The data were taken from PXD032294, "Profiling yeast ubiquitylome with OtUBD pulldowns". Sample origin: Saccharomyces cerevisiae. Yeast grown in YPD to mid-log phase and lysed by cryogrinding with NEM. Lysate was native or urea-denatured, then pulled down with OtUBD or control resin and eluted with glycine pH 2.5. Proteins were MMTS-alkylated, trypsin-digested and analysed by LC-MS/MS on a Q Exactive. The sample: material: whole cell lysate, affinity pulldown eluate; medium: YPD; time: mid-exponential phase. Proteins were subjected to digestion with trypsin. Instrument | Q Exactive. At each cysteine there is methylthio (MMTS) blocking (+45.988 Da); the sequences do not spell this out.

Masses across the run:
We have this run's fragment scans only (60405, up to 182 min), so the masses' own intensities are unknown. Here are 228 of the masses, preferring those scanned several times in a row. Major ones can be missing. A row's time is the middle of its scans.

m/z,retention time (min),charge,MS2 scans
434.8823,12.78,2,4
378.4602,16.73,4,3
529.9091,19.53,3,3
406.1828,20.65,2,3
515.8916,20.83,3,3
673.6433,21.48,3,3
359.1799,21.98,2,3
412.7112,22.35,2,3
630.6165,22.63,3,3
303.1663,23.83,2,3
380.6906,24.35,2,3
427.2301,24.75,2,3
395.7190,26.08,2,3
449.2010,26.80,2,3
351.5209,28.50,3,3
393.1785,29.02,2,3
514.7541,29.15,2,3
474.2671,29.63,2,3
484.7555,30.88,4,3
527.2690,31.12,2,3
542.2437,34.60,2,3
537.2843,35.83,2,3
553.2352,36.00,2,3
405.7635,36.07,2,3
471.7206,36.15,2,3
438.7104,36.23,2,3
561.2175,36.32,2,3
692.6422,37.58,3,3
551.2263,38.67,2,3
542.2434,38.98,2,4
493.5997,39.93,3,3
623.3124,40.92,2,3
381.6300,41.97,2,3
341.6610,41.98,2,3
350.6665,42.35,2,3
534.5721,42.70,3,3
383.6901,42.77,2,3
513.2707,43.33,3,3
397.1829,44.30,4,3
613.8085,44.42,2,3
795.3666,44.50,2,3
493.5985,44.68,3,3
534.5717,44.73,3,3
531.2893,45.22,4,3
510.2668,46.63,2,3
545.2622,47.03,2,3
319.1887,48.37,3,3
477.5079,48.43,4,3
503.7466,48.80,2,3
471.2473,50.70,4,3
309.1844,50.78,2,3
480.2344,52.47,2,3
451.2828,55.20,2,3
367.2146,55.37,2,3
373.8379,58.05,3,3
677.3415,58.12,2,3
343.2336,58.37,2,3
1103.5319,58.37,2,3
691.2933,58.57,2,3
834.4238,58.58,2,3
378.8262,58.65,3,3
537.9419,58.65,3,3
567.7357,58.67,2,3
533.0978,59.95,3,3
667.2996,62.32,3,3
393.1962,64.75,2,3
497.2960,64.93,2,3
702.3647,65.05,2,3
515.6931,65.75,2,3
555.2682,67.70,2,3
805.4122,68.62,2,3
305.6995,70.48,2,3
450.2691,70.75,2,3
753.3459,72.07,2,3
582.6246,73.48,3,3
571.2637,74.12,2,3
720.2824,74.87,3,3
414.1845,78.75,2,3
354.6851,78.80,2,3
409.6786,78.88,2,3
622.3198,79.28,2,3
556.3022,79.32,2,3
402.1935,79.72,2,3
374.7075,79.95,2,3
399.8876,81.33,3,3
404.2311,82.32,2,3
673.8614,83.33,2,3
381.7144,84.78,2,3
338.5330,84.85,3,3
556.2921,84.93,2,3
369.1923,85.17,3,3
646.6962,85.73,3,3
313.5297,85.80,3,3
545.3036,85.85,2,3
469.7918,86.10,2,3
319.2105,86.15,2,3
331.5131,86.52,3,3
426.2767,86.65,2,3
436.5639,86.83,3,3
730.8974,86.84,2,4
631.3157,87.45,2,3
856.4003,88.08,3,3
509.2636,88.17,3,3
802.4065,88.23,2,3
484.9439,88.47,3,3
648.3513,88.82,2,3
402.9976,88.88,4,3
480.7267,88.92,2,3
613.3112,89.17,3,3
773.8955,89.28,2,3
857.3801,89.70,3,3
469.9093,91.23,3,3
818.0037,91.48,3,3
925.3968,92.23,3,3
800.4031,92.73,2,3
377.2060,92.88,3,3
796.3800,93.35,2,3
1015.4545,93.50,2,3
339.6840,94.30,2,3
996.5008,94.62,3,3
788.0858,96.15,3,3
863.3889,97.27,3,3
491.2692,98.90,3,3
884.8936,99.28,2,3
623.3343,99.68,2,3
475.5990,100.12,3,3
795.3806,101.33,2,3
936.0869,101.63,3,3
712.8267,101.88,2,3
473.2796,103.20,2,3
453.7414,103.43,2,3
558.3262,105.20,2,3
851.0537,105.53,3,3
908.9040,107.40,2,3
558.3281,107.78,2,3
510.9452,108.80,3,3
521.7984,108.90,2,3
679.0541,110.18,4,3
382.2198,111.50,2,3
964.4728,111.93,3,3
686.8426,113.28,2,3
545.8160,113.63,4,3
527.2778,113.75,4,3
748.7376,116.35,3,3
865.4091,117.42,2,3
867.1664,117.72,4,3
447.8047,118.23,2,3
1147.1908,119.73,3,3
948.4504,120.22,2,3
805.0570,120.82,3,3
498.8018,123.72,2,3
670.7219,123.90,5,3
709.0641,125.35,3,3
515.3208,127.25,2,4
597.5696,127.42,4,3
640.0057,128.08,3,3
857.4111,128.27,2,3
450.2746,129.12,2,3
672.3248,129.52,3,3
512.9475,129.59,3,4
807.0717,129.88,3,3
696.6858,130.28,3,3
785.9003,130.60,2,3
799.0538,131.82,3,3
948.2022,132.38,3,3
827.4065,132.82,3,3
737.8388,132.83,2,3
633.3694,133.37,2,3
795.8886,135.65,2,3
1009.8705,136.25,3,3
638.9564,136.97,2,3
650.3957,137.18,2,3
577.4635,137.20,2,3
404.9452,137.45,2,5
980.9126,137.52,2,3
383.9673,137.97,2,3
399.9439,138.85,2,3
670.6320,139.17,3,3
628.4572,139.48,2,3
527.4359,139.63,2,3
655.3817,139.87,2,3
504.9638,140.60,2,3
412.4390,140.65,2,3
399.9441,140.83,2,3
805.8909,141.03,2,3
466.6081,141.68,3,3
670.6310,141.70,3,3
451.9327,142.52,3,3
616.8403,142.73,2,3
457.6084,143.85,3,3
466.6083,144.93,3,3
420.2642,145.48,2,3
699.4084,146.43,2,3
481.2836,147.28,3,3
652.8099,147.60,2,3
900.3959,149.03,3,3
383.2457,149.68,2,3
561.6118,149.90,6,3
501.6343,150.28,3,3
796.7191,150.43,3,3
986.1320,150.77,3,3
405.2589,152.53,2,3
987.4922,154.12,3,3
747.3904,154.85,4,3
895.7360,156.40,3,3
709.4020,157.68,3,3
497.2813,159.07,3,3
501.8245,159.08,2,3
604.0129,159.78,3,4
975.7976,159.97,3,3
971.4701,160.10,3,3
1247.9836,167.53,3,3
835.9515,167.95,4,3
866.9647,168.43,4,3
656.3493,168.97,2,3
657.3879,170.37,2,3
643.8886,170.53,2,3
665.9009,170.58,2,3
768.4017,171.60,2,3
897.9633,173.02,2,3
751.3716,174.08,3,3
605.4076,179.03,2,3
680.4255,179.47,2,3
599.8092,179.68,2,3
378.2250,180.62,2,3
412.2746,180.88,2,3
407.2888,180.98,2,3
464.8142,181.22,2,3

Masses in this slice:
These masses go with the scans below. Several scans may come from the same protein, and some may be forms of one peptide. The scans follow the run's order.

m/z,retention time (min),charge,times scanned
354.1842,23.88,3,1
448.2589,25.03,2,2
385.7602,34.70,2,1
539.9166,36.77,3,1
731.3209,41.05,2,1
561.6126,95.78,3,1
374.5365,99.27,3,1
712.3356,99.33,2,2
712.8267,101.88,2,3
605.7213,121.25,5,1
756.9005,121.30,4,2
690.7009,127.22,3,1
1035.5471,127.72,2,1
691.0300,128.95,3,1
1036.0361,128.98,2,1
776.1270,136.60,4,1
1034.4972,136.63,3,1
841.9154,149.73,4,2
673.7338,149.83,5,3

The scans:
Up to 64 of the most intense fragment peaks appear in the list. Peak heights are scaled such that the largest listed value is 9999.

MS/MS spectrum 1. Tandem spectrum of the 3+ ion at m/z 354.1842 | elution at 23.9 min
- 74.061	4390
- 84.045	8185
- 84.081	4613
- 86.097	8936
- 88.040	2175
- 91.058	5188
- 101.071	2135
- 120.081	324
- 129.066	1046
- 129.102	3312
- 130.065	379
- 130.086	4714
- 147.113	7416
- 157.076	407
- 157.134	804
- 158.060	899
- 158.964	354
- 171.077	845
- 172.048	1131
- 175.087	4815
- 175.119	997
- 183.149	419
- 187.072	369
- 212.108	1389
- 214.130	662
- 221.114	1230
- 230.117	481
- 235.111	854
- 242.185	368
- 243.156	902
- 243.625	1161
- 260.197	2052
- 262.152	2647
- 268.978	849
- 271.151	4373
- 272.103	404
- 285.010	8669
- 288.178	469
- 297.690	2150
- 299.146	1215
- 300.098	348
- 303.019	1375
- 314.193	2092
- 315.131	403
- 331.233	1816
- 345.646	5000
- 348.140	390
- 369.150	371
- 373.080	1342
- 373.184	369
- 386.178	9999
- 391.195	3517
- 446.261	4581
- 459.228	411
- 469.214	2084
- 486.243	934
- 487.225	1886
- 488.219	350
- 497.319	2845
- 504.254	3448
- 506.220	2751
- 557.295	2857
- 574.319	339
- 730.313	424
Candidate: RGGDTQDAIK
Match probability: 0.99
Source protein: Protein PAL1 (PAL1, Q05518)
Peak annotations: 74.06 (y1 2+) | 84.05 (imm Q-NH3) | 84.08 (imm K-NH3) | 86.10 (imm L/I) | 88.04 (imm D) | 101.07 (imm Q) | 129.10 (y1-H2O) | 130.09 (y1-NH3) | 147.11 (y1) | 187.07 (int. DA) | 214.13 (b2) | 235.11 (b5-H2O 2+) | 242.19 (y2-H2O) | 243.16 (a3) | 260.20 (y2) | 271.15 (b3) | 315.13 (int. QDA) | 331.23 (y3) | 369.15 (b4-NH3) | 386.18 (b4) | 446.26 (y4) | 459.23 (a5) | 469.21 (b5-H2O) | 487.23 (b5) | 557.30 (y5-NH3) | 574.32 (y5) | 730.31 (b7)

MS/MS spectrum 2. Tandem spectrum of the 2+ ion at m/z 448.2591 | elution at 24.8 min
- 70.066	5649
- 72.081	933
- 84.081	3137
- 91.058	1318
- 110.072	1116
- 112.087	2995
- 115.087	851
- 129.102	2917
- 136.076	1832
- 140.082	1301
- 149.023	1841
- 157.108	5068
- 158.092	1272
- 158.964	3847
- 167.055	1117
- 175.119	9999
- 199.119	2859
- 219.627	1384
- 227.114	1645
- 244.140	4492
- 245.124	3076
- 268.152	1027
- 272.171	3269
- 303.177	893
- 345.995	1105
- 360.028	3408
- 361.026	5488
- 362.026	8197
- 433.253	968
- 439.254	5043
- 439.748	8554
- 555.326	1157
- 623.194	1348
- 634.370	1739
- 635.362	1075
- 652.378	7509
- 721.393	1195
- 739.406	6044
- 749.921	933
Candidate: RSPPPVSR
Match probability: 0.99
Source protein: Protein PAL1 (PAL1, Q05518)
Peak annotations: 70.07 (imm P) | 72.08 (imm V) | 112.09 (imm R-NH3) | 157.11 (y1-H2O) | 158.09 (y1-NH3) | 175.12 (y1) | 219.63 (b4 2+) | 227.11 (b2-NH3) | 244.14 (b2) | 245.12 (y2-NH3) | 268.15 (b5 2+) | 439.25 (precursor-H2O 2+) | 439.75 (precursor-NH3 2+) | 555.33 (y5) | 634.37 (b6) | 652.38 (y6) | 721.39 (b7) | 739.41 (y7)

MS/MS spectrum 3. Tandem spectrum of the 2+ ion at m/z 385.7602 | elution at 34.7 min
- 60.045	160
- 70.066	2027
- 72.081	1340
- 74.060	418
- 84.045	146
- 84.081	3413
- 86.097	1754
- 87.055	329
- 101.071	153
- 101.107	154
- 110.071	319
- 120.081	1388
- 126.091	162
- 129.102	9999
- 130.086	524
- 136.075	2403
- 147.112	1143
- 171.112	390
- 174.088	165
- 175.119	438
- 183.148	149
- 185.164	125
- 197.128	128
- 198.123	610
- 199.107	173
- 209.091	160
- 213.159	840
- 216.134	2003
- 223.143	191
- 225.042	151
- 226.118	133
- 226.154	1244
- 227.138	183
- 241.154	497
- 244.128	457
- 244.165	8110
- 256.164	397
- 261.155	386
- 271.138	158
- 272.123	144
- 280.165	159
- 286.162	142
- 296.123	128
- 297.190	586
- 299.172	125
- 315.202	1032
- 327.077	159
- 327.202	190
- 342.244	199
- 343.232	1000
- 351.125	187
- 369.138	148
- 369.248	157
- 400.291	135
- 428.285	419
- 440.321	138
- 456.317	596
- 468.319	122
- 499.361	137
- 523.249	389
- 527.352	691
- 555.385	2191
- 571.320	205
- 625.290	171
Candidate: SKVIVPK
Match probability: 0.99
Source protein: Protein PAL1 (PAL1, Q05518)
Peak annotations: 60.05 (a1) | 70.07 (imm P) | 72.08 (imm V) | 84.08 (imm K-NH3) | 86.10 (imm L/I) | 101.11 (imm K) | 129.10 (y1-H2O) | 130.09 (y1-NH3) | 147.11 (y1) | 185.16 (int. VI-CO) | 197.13 (int. VP) | 198.12 (b2-H2O) | 199.11 (b2-NH3) | 213.16 (int. VI) | 216.13 (b2) | 226.15 (y2-H2O) | 227.14 (y2-NH3) | 244.17 (y2) | 297.19 (b3-H2O) | 315.20 (b3) | 342.24 (y6 2+) | 343.23 (y3) | 400.29 (a4) | 428.29 (b4) | 440.32 (int. KVIV) | 456.32 (y4) | 499.36 (a5) | 527.35 (b5) | 555.39 (y5)

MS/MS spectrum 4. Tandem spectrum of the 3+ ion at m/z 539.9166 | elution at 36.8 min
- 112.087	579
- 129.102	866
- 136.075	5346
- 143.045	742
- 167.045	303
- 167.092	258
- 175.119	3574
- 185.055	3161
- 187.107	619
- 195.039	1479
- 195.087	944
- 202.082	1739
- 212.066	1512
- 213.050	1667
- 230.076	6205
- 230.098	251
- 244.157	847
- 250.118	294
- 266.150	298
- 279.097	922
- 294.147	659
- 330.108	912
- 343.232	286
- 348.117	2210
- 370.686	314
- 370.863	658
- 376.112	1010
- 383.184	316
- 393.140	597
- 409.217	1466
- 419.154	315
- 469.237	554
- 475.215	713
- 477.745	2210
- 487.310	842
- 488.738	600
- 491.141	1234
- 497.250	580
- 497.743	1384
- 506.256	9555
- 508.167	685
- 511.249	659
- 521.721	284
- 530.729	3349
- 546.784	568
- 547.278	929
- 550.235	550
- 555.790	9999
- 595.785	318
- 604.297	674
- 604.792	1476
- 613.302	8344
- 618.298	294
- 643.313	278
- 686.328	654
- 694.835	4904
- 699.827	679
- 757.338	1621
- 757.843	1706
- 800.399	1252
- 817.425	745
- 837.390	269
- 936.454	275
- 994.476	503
Candidate: DNYDVGHSNEGVRR
Match probability: 0.99
Source protein: Protein PAL1 (PAL1, Q05518)
Peak annotations: 112.09 (imm R-NH3) | 136.08 (imm Y) | 167.09 (int. GH-CO) | 175.12 (y1) | 195.09 (int. GH) | 202.08 (a2) | 212.07 (b2-H2O) | 213.05 (b2-NH3) | 230.08 (b2) | 244.16 (y4 2+) | 279.10 (int. YD) | 376.11 (b3-NH3) | 393.14 (b3) | 409.22 (y7 2+) | 469.24 (y8-NH3 2+) | 477.75 (y8 2+) | 487.31 (y4) | 491.14 (b4-NH3) | 497.25 (y9-H2O 2+) | 497.74 (y9-NH3 2+) | 506.26 (y9 2+) | 508.17 (b4) | 546.78 (y10-H2O 2+) | 547.28 (y10-NH3 2+) | 555.79 (y10 2+) | 604.30 (y11-H2O 2+) | 604.79 (y11-NH3 2+) | 613.30 (y11 2+) | 686.33 (y12-NH3 2+) | 694.84 (y12 2+) | 800.40 (y7-NH3) | 817.43 (y7) | 994.48 (y9-NH3)

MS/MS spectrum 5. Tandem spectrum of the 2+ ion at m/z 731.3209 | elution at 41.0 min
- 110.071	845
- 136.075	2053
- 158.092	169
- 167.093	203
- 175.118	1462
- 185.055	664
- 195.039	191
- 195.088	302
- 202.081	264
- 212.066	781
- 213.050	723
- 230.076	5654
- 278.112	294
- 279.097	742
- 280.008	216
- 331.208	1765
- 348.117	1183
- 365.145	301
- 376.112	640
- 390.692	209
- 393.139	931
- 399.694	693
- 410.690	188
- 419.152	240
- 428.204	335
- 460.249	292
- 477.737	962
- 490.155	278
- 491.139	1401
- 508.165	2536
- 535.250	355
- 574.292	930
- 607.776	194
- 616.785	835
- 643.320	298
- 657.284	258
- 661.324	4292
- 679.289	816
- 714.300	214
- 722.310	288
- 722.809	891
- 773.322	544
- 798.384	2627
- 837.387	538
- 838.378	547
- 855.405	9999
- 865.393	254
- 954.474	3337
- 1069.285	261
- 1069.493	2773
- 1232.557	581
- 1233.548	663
Relative to scan 4, this peptide measures about 156.10 Da lighter. The peaks in common include scan 4's b2, b3, b4 and y1. Shifted by that mass, divided by the ion's charge: that scan's y4 to 331.21 (y3 here), y7 to 661.32 (y6 here), y8 2+ to 399.69 (y7 2+ here), y9 2+ to 428.20 (y8 2+ here), y10 2+ to 477.74 (y9 2+ here).
Candidate: DNYDVGHSNEGVR
Match probability: 0.99
Source protein: Protein PAL1 (PAL1, Q05518)
Peak annotations: 110.07 (imm H) | 136.08 (imm Y) | 158.09 (y1-NH3) | 167.09 (int. GH-CO) | 175.12 (y1) | 195.09 (int. GH) | 202.08 (a2) | 212.07 (b2-H2O) | 213.05 (b2-NH3) | 230.08 (b2) | 278.11 (int. NY) | 279.10 (int. YD) | 331.21 (y3) | 365.15 (a3) | 376.11 (b3-NH3) | 390.69 (y7-H2O 2+) | 393.14 (b3) | 399.69 (y7 2+) | 428.20 (y8 2+) | 460.25 (y4) | 477.74 (y9 2+) | 490.16 (b4-H2O) | 491.14 (b4-NH3) | 508.17 (b4) | 535.25 (y10 2+) | 574.29 (y5) | 607.78 (y11-H2O 2+) | 616.79 (y11 2+) | 643.32 (y6-H2O) | 661.32 (y6) | 722.31 (precursor-H2O 2+) | 722.81 (precursor-NH3 2+) | 798.38 (y7) | 837.39 (y8-H2O) | 838.38 (y8-NH3) | 855.41 (y8) | 954.47 (y9) | 1069.49 (y10) | 1232.56 (y11)

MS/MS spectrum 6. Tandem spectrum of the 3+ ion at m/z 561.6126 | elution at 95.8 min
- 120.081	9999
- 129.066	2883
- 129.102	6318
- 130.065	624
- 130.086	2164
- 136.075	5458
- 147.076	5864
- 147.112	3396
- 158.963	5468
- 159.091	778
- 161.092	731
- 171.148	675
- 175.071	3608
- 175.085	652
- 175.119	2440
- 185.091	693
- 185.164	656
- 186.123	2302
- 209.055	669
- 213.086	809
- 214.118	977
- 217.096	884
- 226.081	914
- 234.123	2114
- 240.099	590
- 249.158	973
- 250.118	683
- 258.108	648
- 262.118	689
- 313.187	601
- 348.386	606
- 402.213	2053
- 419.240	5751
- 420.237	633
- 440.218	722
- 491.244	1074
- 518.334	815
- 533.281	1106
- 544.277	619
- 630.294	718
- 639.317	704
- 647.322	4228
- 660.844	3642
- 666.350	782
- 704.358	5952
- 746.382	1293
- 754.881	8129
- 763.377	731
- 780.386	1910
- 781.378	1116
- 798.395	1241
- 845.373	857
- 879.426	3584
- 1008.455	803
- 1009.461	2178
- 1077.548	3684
Candidate: SSTSSRPFSVNNPFR
Match probability: 0.99
Source protein: Protein PAL1 (PAL1, Q05518)
Peak annotations: 120.08 (imm F) | 147.08 (a2) | 175.07 (b2) | 175.12 (y1) | 186.12 (int. VN-CO) | 214.12 (int. VN) | 258.11 (b3-H2O) | 402.21 (y3-NH3) | 419.24 (y3) | 533.28 (y4) | 630.29 (y5-NH3) | 647.32 (y5) | 660.84 (y11 2+) | 704.36 (y12 2+) | 746.38 (y6) | 754.88 (y13 2+) | 798.40 (y14 2+) | 1077.55 (y9)

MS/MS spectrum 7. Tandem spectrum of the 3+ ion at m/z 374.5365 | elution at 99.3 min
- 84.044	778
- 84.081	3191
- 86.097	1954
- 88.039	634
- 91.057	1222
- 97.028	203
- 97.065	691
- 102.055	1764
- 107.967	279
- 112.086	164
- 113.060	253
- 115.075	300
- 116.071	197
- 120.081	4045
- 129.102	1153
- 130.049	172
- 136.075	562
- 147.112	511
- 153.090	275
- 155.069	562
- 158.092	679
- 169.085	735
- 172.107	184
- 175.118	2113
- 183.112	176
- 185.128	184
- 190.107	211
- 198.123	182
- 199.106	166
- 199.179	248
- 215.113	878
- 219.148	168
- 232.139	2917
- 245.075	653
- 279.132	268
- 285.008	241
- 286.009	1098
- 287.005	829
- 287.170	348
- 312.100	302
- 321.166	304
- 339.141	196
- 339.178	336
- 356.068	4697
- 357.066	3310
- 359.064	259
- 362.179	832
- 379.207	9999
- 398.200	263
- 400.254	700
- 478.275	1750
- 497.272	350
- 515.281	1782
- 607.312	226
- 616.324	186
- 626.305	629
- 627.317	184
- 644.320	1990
Candidate: KSALDEVFGR
Match probability: 0.99
Source protein: Protein PAL1 (PAL1, Q05518)
Peak annotations: 84.04 (imm E-H2O) | 84.08 (imm K-NH3) | 86.10 (imm L/I) | 88.04 (imm D) | 102.06 (imm E) | 112.09 (imm R-NH3) | 120.08 (imm F) | 158.09 (y1-NH3) | 175.12 (y1) | 185.13 (int. AL) | 190.11 (y3 2+) | 198.12 (b2-H2O) | 199.11 (b2-NH3) | 215.11 (y2-NH3) | 232.14 (y2) | 245.08 (int. DE) | 287.17 (b3) | 362.18 (y3-NH3) | 379.21 (y3) | 400.25 (b4) | 478.28 (y4) | 497.27 (b5-H2O) | 515.28 (b5) | 607.31 (y5) | 616.32 (a6) | 626.31 (b6-H2O) | 644.32 (b6)

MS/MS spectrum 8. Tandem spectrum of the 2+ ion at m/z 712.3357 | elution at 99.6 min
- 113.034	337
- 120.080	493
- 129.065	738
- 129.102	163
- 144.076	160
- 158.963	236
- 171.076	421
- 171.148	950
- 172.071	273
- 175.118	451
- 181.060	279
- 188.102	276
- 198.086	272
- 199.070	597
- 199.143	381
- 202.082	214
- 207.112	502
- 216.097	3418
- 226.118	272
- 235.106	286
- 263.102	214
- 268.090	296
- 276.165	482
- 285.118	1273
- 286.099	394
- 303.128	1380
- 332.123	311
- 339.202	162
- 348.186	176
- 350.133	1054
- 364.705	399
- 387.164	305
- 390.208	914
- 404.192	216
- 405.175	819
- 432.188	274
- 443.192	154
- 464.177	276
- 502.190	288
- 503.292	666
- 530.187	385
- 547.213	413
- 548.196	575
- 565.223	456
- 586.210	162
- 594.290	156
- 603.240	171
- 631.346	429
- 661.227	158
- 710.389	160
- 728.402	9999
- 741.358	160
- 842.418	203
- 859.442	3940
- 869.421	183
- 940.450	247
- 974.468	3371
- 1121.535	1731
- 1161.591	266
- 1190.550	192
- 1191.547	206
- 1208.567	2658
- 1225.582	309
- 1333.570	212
Candidate: TNSFDMPQLNTR
Match probability: 0.99
Source protein: Protein PAL1 (PAL1, Q05518)
Peak annotations: 120.08 (imm F) | 175.12 (y1) | 188.10 (a2) | 198.09 (b2-H2O) | 199.07 (b2-NH3) | 202.08 (int. NS) | 207.11 (int. SF-CO) | 216.10 (b2) | 226.12 (int. PQ) | 235.11 (int. SF) | 263.10 (int. FD) | 276.17 (y2) | 285.12 (b3-H2O) | 286.10 (b3-NH3) | 303.13 (b3) | 332.12 (int. SFD-H2O) | 339.20 (int. PQL) | 350.13 (int. SFD) | 364.71 (y6 2+) | 390.21 (y3) | 432.19 (b4-H2O) | 464.18 (int. NSFD) | 503.29 (y4) | 547.21 (b5-H2O) | 548.20 (b5-NH3) | 565.22 (b5) | 631.35 (y5) | 710.39 (y6-H2O) | 728.40 (y6) | 842.42 (y7-NH3) | 859.44 (y7) | 974.47 (y8) | 1121.54 (y9) | 1190.55 (y10-H2O) | 1191.55 (y10-NH3) | 1208.57 (y10)

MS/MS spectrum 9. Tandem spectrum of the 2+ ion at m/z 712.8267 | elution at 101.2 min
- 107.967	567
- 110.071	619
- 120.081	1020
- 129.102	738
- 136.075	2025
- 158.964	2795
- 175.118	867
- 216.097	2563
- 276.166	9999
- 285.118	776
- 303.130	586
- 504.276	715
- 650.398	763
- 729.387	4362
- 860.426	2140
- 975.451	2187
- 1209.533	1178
Against scan 8, the neutral mass is about 0.98 Da heavier. Shared peaks include scan 8's b2, b3, y1 and y2. Shifted by that mass: that scan's y4 to 504.28, y6 to 729.39, y7 to 860.43, y8 to 975.45.
Candidate: TNSFDMPQLN(+0.98)TR
Match probability: 0.99
Source protein: Protein PAL1 (PAL1, Q05518)
Peak annotations: 120.08 (imm F) | 175.12 (y1) | 216.10 (b2) | 276.17 (y2) | 285.12 (b3-H2O) | 303.13 (b3) | 504.28 (y4) | 729.39 (y6) | 860.43 (y7) | 975.45 (y8)

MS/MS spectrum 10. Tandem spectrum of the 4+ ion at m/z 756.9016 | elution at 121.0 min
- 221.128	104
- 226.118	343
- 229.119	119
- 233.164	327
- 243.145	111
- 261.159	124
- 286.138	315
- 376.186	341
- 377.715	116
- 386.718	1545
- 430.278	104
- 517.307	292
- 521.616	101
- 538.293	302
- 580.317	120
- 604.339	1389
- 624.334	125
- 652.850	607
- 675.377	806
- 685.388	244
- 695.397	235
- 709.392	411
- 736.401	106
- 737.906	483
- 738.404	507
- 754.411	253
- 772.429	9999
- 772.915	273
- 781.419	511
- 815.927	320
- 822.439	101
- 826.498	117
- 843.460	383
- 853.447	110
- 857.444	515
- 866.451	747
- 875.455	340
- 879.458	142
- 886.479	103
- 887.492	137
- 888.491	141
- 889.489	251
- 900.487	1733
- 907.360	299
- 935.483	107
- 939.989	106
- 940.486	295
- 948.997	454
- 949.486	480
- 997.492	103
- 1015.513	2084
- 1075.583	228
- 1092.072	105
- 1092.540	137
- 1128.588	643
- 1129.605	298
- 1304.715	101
Candidate: NKTELVHGPVTAGLGSSTFLDGAPASSAAIR
Match probability: 0.99
Source protein: Protein PAL1 (PAL1, Q05518)
Peak annotations: 226.12 (b2-NH3) | 229.12 (int. LD) | 233.16 (int. FL-CO) | 243.15 (b2) | 261.16 (int. FL) | 286.14 (int. LDG) | 376.19 (int. FLD) | 377.72 (y8-H2O 2+) | 386.72 (y8 2+) | 430.28 (y4) | 517.31 (y5) | 538.29 (b10 2+) | 580.32 (b11-NH3 2+) | 604.34 (y6) | 624.33 (b12 2+) | 652.85 (b13 2+) | 675.38 (y7) | 685.39 (b6) | 709.39 (b14 2+) | 737.91 (b15 2+) | 738.40 (b15 2+ M+1) | 754.41 (y8-H2O) | 772.43 (y8) | 772.92 (b16-NH3 2+) | 781.42 (b16 2+) | 815.93 (b17-H2O 2+) | 822.44 (b7) | 843.46 (y9) | 866.45 (b18-H2O 2+) | 875.46 (b18 2+) | 879.46 (b8) | 900.49 (y10) | 939.99 (b19-H2O 2+) | 940.49 (b19-NH3 2+) | 949.00 (b19 2+) | 997.49 (y11-H2O) | 1015.51 (y11) | 1075.58 (b10) | 1128.59 (y12)

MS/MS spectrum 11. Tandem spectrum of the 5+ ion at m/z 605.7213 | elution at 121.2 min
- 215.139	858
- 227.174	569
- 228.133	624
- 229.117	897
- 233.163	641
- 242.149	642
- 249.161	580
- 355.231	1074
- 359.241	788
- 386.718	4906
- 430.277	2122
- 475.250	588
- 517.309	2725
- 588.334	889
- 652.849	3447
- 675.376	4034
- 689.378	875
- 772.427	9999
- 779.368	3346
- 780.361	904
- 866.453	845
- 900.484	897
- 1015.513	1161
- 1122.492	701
Same neutral mass as scan 10, in a different charge state and at about the same time. Recurring here: that scan's b13 2+, y4, y5, y7, y8, y8 2+, y10 and y11.
Candidate: NKTELVHGPVTAGLGSSTFLDGAPASSAAIR
Match probability: 0.90
Source protein: Protein PAL1 (PAL1, Q05518)
Peak annotations: 228.13 (int. GLG) | 229.12 (int. LD) | 242.15 (int. AGL) | 359.24 (y3) | 386.72 (y8 2+) | 430.28 (y4) | 517.31 (y5) | 652.85 (b13 2+) | 675.38 (y7) | 772.43 (y8) | 866.45 (b18-H2O 2+) | 900.48 (y10) | 1015.51 (y11)

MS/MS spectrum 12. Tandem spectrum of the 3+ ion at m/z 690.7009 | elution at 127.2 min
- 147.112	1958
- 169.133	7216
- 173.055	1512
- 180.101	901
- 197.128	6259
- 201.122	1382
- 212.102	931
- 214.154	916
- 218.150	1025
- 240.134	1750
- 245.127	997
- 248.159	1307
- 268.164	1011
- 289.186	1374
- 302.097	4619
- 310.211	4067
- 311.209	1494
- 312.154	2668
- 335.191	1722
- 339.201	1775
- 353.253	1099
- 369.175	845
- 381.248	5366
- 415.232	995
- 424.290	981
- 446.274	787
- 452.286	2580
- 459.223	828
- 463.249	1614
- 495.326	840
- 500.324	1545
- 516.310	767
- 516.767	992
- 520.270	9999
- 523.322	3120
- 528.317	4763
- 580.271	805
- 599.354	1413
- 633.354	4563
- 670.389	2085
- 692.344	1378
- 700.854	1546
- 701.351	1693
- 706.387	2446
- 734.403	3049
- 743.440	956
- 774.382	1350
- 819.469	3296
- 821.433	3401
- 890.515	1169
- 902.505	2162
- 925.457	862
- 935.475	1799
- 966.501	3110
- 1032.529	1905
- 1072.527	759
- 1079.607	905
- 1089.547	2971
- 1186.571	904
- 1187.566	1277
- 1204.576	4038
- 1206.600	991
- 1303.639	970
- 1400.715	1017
Candidate: AAPVLAFPVDGPNSTIGGASTK
Match probability: 0.99
Source protein: Protein PAL1 (PAL1, Q05518)
Peak annotations: 147.11 (y1) | 169.13 (int. PV-CO) | 173.06 (int. DG) | 197.13 (int. PV) | 212.10 (int. PN) | 240.13 (b3) | 245.13 (int. FP) | 248.16 (y2) | 268.16 (int. APV) | 310.21 (int. PVL) | 311.21 (a4) | 312.15 (int. PVD) | 335.19 (y3) | 339.20 (b4) | 369.18 (int. PVDG) | 381.25 (int. APVL) | 415.23 (int. AFPV) | 424.29 (a5) | 452.29 (b5) | 459.22 (int. FPVD) | 463.25 (y5) | 495.33 (a6) | 516.77 (y11 2+) | 520.27 (y6) | 523.32 (b6) | 528.32 (int. PVLAF) | 580.27 (int. PVDGPN) | 633.35 (y7) | 670.39 (b7) | 692.34 (y15-NH3 2+) | 700.85 (y15 2+) | 701.35 (y15 2+ M+1) | 734.40 (y8) | 774.38 (y16 2+) | 821.43 (y9) | 935.48 (y10) | 1032.53 (y11) | 1072.53 (y12-NH3) | 1089.55 (y12) | 1186.57 (y13-H2O) | 1187.57 (y13-H2O M+1) | 1204.58 (y13) | 1303.64 (y14)

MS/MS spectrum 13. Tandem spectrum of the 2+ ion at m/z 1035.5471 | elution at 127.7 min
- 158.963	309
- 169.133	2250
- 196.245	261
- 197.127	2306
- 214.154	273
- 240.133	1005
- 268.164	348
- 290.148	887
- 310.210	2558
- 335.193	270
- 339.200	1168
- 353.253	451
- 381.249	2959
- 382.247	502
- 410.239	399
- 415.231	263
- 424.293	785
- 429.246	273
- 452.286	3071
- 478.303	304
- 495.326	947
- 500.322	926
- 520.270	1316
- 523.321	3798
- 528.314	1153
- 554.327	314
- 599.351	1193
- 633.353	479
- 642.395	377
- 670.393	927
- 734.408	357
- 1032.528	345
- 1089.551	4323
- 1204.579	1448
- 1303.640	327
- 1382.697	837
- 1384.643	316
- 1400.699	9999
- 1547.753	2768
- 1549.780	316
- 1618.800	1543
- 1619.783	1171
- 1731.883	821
Same neutral mass as scan 12, in a different charge state. Shared peaks include that scan's y3, y6, y7, y8, y11, y12, y13 and y14.
Candidate: AAPVLAFPVDGPNSTIGGASTK
Match probability: 0.99
Source protein: Protein PAL1 (PAL1, Q05518)
Peak annotations: 169.13 (int. PV-CO) | 197.13 (int. PV) | 240.13 (b3) | 268.16 (int. APV) | 310.21 (int. PVL) | 335.19 (y3) | 339.20 (b4) | 381.25 (int. APVL) | 415.23 (int. AFPV) | 424.29 (a5) | 429.25 (int. LAFP) | 452.29 (b5) | 495.33 (a6) | 520.27 (y6) | 523.32 (b6) | 528.31 (int. PVLAF) | 633.35 (y7) | 642.40 (a7) | 670.39 (b7) | 734.41 (y8) | 1032.53 (y11) | 1089.55 (y12) | 1204.58 (y13) | 1303.64 (y14) | 1382.70 (y15-H2O) | 1400.70 (y15) | 1547.75 (y16) | 1618.80 (y17) | 1731.88 (y18)

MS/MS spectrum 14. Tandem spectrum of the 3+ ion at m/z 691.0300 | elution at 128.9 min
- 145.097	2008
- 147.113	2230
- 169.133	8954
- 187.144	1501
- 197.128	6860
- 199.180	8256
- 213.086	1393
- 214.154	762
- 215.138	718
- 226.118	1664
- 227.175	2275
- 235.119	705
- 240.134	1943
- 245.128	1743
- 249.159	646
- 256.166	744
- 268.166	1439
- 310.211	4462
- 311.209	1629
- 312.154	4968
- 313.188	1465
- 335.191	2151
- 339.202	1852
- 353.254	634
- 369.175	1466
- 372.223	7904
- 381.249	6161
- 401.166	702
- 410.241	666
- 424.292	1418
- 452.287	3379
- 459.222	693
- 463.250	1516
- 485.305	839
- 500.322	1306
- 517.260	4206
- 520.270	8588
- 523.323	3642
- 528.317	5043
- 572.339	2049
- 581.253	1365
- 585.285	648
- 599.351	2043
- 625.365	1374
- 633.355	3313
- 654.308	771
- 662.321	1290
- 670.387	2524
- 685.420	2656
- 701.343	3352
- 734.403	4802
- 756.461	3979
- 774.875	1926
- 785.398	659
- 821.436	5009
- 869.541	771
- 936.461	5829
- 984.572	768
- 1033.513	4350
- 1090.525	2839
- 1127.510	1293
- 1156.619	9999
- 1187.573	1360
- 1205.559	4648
Compared with scan 12, this peptide measures about 0.99 Da heavier. The peaks in common include scan 12's b7, y1, y3, y5, y6, y7, y8 and y9. Moved by the same mass, divided by the ion's charge: scan 12's y10 to 936.46, y11 to 1033.51, y11 2+ to 517.26, y12 to 1090.53, y13 to 1205.56.
Candidate: AAPVLAFPVDGPN(+0.98)STIGGASTK
Match probability: 0.99
Source protein: Protein PAL1 (PAL1, Q05518)
Peak annotations: 147.11 (y1) | 240.13 (b3) | 268.17 (int. APV) | 310.21 (int. PVL) | 311.21 (a4) | 312.15 (int. PVD) | 335.19 (y3) | 339.20 (b4) | 369.18 (int. PVDG) | 381.25 (int. APVL) | 401.17 (int. PN(+0.98)ST) | 424.29 (a5) | 452.29 (b5) | 459.22 (int. FPVD) | 463.25 (y5) | 517.26 (y11 2+) | 520.27 (y6) | 523.32 (b6) | 528.32 (int. PVLAF) | 581.25 (int. PVDGPN(+0.98)) | 625.37 (int. PVLAFP) | 633.36 (y7) | 670.39 (b7) | 701.34 (y15 2+) | 734.40 (y8) | 774.88 (y16 2+) | 821.44 (y9) | 936.46 (y10) | 1033.51 (y11) | 1090.53 (y12) | 1205.56 (y13)

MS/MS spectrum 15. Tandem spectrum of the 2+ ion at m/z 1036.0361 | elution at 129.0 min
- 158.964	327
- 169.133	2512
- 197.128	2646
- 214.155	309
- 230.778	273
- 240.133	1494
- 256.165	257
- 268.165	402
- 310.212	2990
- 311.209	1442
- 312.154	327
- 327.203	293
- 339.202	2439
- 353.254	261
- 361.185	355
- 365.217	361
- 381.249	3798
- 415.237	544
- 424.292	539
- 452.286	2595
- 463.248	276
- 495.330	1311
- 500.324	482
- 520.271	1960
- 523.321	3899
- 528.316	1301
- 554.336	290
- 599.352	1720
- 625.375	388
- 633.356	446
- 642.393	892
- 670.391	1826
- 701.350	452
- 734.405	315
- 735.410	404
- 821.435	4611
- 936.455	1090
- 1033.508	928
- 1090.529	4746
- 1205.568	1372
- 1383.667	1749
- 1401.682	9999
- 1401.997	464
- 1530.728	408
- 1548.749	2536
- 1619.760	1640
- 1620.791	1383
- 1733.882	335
The same neutral mass as scan 14, at another charge and at about the same time. Shared peaks include that scan's y7, y8, y9, y10, y11, y12, y13 and y15 2+.
Candidate: AAPVLAFPVDGPN(+0.98)STIGGASTK
Match probability: 0.99
Source protein: Protein PAL1 (PAL1, Q05518)
Peak annotations: 169.13 (int. PV-CO) | 197.13 (int. PV) | 240.13 (b3) | 268.17 (int. APV) | 310.21 (int. PVL) | 311.21 (a4) | 312.15 (int. PVD) | 339.20 (b4) | 381.25 (int. APVL) | 424.29 (a5) | 452.29 (b5) | 463.25 (y5) | 495.33 (a6) | 520.27 (y6) | 523.32 (b6) | 528.32 (int. PVLAF) | 633.36 (y7) | 642.39 (a7) | 670.39 (b7) | 701.35 (y15 2+) | 734.41 (y8) | 821.44 (y9) | 936.46 (y10) | 1033.51 (y11) | 1090.53 (y12) | 1205.57 (y13) | 1383.67 (y15-H2O) | 1401.68 (y15) | 1530.73 (y16-H2O) | 1548.75 (y16)

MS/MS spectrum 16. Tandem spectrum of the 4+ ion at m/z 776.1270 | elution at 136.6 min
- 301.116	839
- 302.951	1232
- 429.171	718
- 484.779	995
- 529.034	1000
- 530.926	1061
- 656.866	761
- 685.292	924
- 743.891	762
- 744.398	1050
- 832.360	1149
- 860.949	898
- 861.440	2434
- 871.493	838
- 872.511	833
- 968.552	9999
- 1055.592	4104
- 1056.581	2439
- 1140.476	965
Candidate: NADQQGAFYSGLESFSSGSLSPPSRPLSSK
Match probability: 0.90
Source protein: Protein PAL1 (PAL1, Q05518)
Peak annotations: 301.12 (b3) | 429.17 (b4) | 484.78 (y9 2+) | 656.87 (y13 2+) | 685.29 (b7) | 743.89 (y15 2+) | 744.40 (y15 2+ M+1) | 832.36 (b8) | 860.95 (y17 2+) | 871.49 (y8) | 968.55 (y9) | 1055.59 (y10)

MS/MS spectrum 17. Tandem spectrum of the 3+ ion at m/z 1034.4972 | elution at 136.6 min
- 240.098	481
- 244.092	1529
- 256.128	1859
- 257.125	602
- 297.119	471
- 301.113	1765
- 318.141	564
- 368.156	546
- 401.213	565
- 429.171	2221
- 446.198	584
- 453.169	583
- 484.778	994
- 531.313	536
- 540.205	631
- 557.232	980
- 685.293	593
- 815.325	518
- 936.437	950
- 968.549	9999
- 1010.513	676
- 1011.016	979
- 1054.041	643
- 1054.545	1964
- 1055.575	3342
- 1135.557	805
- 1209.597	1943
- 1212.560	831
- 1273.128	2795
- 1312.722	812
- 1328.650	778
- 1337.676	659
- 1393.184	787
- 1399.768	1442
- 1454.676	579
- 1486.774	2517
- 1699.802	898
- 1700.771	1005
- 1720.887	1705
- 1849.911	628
The same neutral mass as scan 16, in a different charge state and at about the same time. Recurring here: scan 16's b3, b4, b7, y9, y9 2+ and y10.
Candidate: NADQQGAFYSGLESFSSGSLSPPSRPLSSK
Match probability: 0.99
Source protein: Protein PAL1 (PAL1, Q05518)
Peak annotations: 244.09 (int. DQ) | 257.13 (int. QQ) | 301.11 (b3) | 429.17 (b4) | 484.78 (y9 2+) | 531.31 (y5) | 540.21 (b5-NH3) | 557.23 (b5) | 685.29 (b7) | 815.33 (b8-NH3) | 968.55 (y9) | 1010.51 (y20 2+) | 1011.02 (y20 2+ M+1) | 1054.04 (y21 2+) | 1055.58 (y10) | 1135.56 (y22 2+) | 1273.13 (y25 2+) | 1312.72 (y13) | 1328.65 (y26-NH3 2+) | 1399.77 (y14) | 1486.77 (y15) | 1720.89 (y17) | 1849.91 (y18)

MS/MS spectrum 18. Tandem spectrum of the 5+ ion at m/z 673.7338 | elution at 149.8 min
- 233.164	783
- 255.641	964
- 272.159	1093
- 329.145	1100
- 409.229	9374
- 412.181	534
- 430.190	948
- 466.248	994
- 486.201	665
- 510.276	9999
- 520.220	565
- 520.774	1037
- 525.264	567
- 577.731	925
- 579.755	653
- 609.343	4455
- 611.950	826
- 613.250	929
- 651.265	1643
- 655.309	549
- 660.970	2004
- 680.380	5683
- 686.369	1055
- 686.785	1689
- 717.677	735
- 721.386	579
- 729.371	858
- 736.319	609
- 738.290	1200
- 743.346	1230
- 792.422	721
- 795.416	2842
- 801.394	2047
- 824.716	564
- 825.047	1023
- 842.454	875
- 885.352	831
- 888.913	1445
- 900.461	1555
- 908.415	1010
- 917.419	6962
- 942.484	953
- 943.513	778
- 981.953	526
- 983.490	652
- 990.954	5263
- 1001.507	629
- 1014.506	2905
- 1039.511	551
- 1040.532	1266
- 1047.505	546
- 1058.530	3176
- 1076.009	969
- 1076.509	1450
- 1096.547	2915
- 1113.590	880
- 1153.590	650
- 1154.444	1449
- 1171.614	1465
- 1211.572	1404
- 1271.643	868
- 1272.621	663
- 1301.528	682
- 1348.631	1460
Candidate: NVDTIDKLDVTGLFGGSFHHDGPFDAVTPHR
Match probability: 0.99
Source protein: Protein PAL1 (PAL1, Q05518)
Peak annotations: 255.64 (y4 2+) | 272.16 (int. TGL) | 329.15 (b3) | 409.23 (y3) | 412.18 (b4-H2O) | 430.19 (b4) | 510.28 (y4) | 525.26 (b5-H2O) | 609.34 (y5) | 611.95 (y17 3+) | 660.97 (y18 3+) | 680.38 (y6) | 717.68 (y20 3+) | 743.35 (y13 2+) | 795.42 (y7) | 888.91 (y16 2+) | 908.42 (y17-H2O 2+) | 917.42 (y17 2+) | 942.48 (y8) | 981.95 (y18-H2O 2+) | 990.95 (y18 2+) | 1014.51 (b9) | 1047.51 (y19 2+) | 1076.01 (y20 2+) | 1076.51 (y20 2+ M+1) | 1096.55 (y10) | 1211.57 (y11) | 1271.64 (b12) | 1348.63 (y12)

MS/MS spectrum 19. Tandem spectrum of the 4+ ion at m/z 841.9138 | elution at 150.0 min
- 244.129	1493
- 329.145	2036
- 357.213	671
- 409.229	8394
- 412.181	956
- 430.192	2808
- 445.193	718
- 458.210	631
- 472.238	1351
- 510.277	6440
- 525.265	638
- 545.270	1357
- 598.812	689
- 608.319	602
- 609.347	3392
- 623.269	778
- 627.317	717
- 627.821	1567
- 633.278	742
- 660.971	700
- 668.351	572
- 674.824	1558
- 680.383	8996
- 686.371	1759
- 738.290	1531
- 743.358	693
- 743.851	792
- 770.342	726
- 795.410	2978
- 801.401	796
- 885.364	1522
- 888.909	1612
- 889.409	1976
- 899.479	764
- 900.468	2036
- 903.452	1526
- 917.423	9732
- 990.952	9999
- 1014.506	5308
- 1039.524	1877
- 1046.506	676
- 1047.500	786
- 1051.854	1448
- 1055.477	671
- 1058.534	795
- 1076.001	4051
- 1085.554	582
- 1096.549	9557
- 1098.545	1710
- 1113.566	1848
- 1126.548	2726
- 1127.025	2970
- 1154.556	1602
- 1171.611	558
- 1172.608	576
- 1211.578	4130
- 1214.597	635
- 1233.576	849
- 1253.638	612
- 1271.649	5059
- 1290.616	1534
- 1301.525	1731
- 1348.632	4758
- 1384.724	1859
Same neutral mass as scan 18, in a different charge state and at about the same time. The peaks in common include scan 18's y12, y13 2+, y16 2+, y17 2+, y18 2+, y18 3+, y19 2+ and y20 2+.
Candidate: NVDTIDKLDVTGLFGGSFHHDGPFDAVTPHR
Match probability: 0.99
Source protein: Protein PAL1 (PAL1, Q05518)
Peak annotations: 244.13 (int. DK) | 329.15 (b3) | 357.21 (int. IDK) | 409.23 (y3) | 412.18 (b4-H2O) | 430.19 (b4) | 445.19 (int. DTID) | 472.24 (int. DKLD) | 510.28 (y4) | 525.27 (b5-H2O) | 598.81 (b11-H2O 2+) | 609.35 (y5) | 627.32 (b12-H2O 2+) | 660.97 (y18 3+) | 674.82 (y12 2+) | 680.38 (y6) | 743.36 (y13 2+) | 795.41 (y7) | 888.91 (y16 2+) | 889.41 (y16 2+ M+1) | 899.48 (b8) | 917.42 (y17 2+) | 990.95 (y18 2+) | 1014.51 (b9) | 1039.52 (y9) | 1047.50 (y19 2+) | 1076.00 (y20 2+) | 1096.55 (y10) | 1113.57 (b10) | 1154.56 (b22-H2O 2+) | 1211.58 (y11) | 1233.58 (y23 2+) | 1253.64 (b12-H2O) | 1271.65 (b12) | 1348.63 (y12) | 1384.72 (b13)

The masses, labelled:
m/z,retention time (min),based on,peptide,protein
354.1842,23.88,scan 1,RGGDTQDAIK,PAL1
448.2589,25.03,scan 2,RSPPPVSR,PAL1
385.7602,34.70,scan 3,SKVIVPK,PAL1
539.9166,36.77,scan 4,DNYDVGHSNEGVRR,PAL1
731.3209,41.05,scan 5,DNYDVGHSNEGVR,PAL1
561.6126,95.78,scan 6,SSTSSRPFSVNNPFR,PAL1
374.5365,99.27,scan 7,KSALDEVFGR,PAL1
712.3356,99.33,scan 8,TNSFDMPQLNTR,PAL1
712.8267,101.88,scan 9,TNSFDMPQLN(+0.98)TR,PAL1
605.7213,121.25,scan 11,NKTELVHGPVTAGLGSSTFLDGAPASSAAIR,PAL1
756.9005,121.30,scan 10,NKTELVHGPVTAGLGSSTFLDGAPASSAAIR,PAL1
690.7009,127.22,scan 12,AAPVLAFPVDGPNSTIGGASTK,PAL1
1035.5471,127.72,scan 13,AAPVLAFPVDGPNSTIGGASTK,PAL1
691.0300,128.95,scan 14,AAPVLAFPVDGPN(+0.98)STIGGASTK,PAL1
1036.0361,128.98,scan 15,AAPVLAFPVDGPN(+0.98)STIGGASTK,PAL1
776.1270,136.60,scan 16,NADQQGAFYSGLESFSSGSLSPPSRPLSSK,PAL1
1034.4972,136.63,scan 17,NADQQGAFYSGLESFSSGSLSPPSRPLSSK,PAL1
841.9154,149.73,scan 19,NVDTIDKLDVTGLFGGSFHHDGPFDAVTPHR,PAL1
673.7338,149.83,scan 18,NVDTIDKLDVTGLFGGSFHHDGPFDAVTPHR,PAL1

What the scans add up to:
- Scans 1, 2, 3, 4, 5, 6, 7, 8, 9, 10, 11, 12, 13, 14, 15, 16, 17, 18 and 19: 12 peptides of Protein PAL1 (PAL1, Q05518). These scans cover residues 6-20, 47-58, 76-105, 120-127, 227-264, 270-301, 319-328, 341-371 and 420-433 of its 499 residues.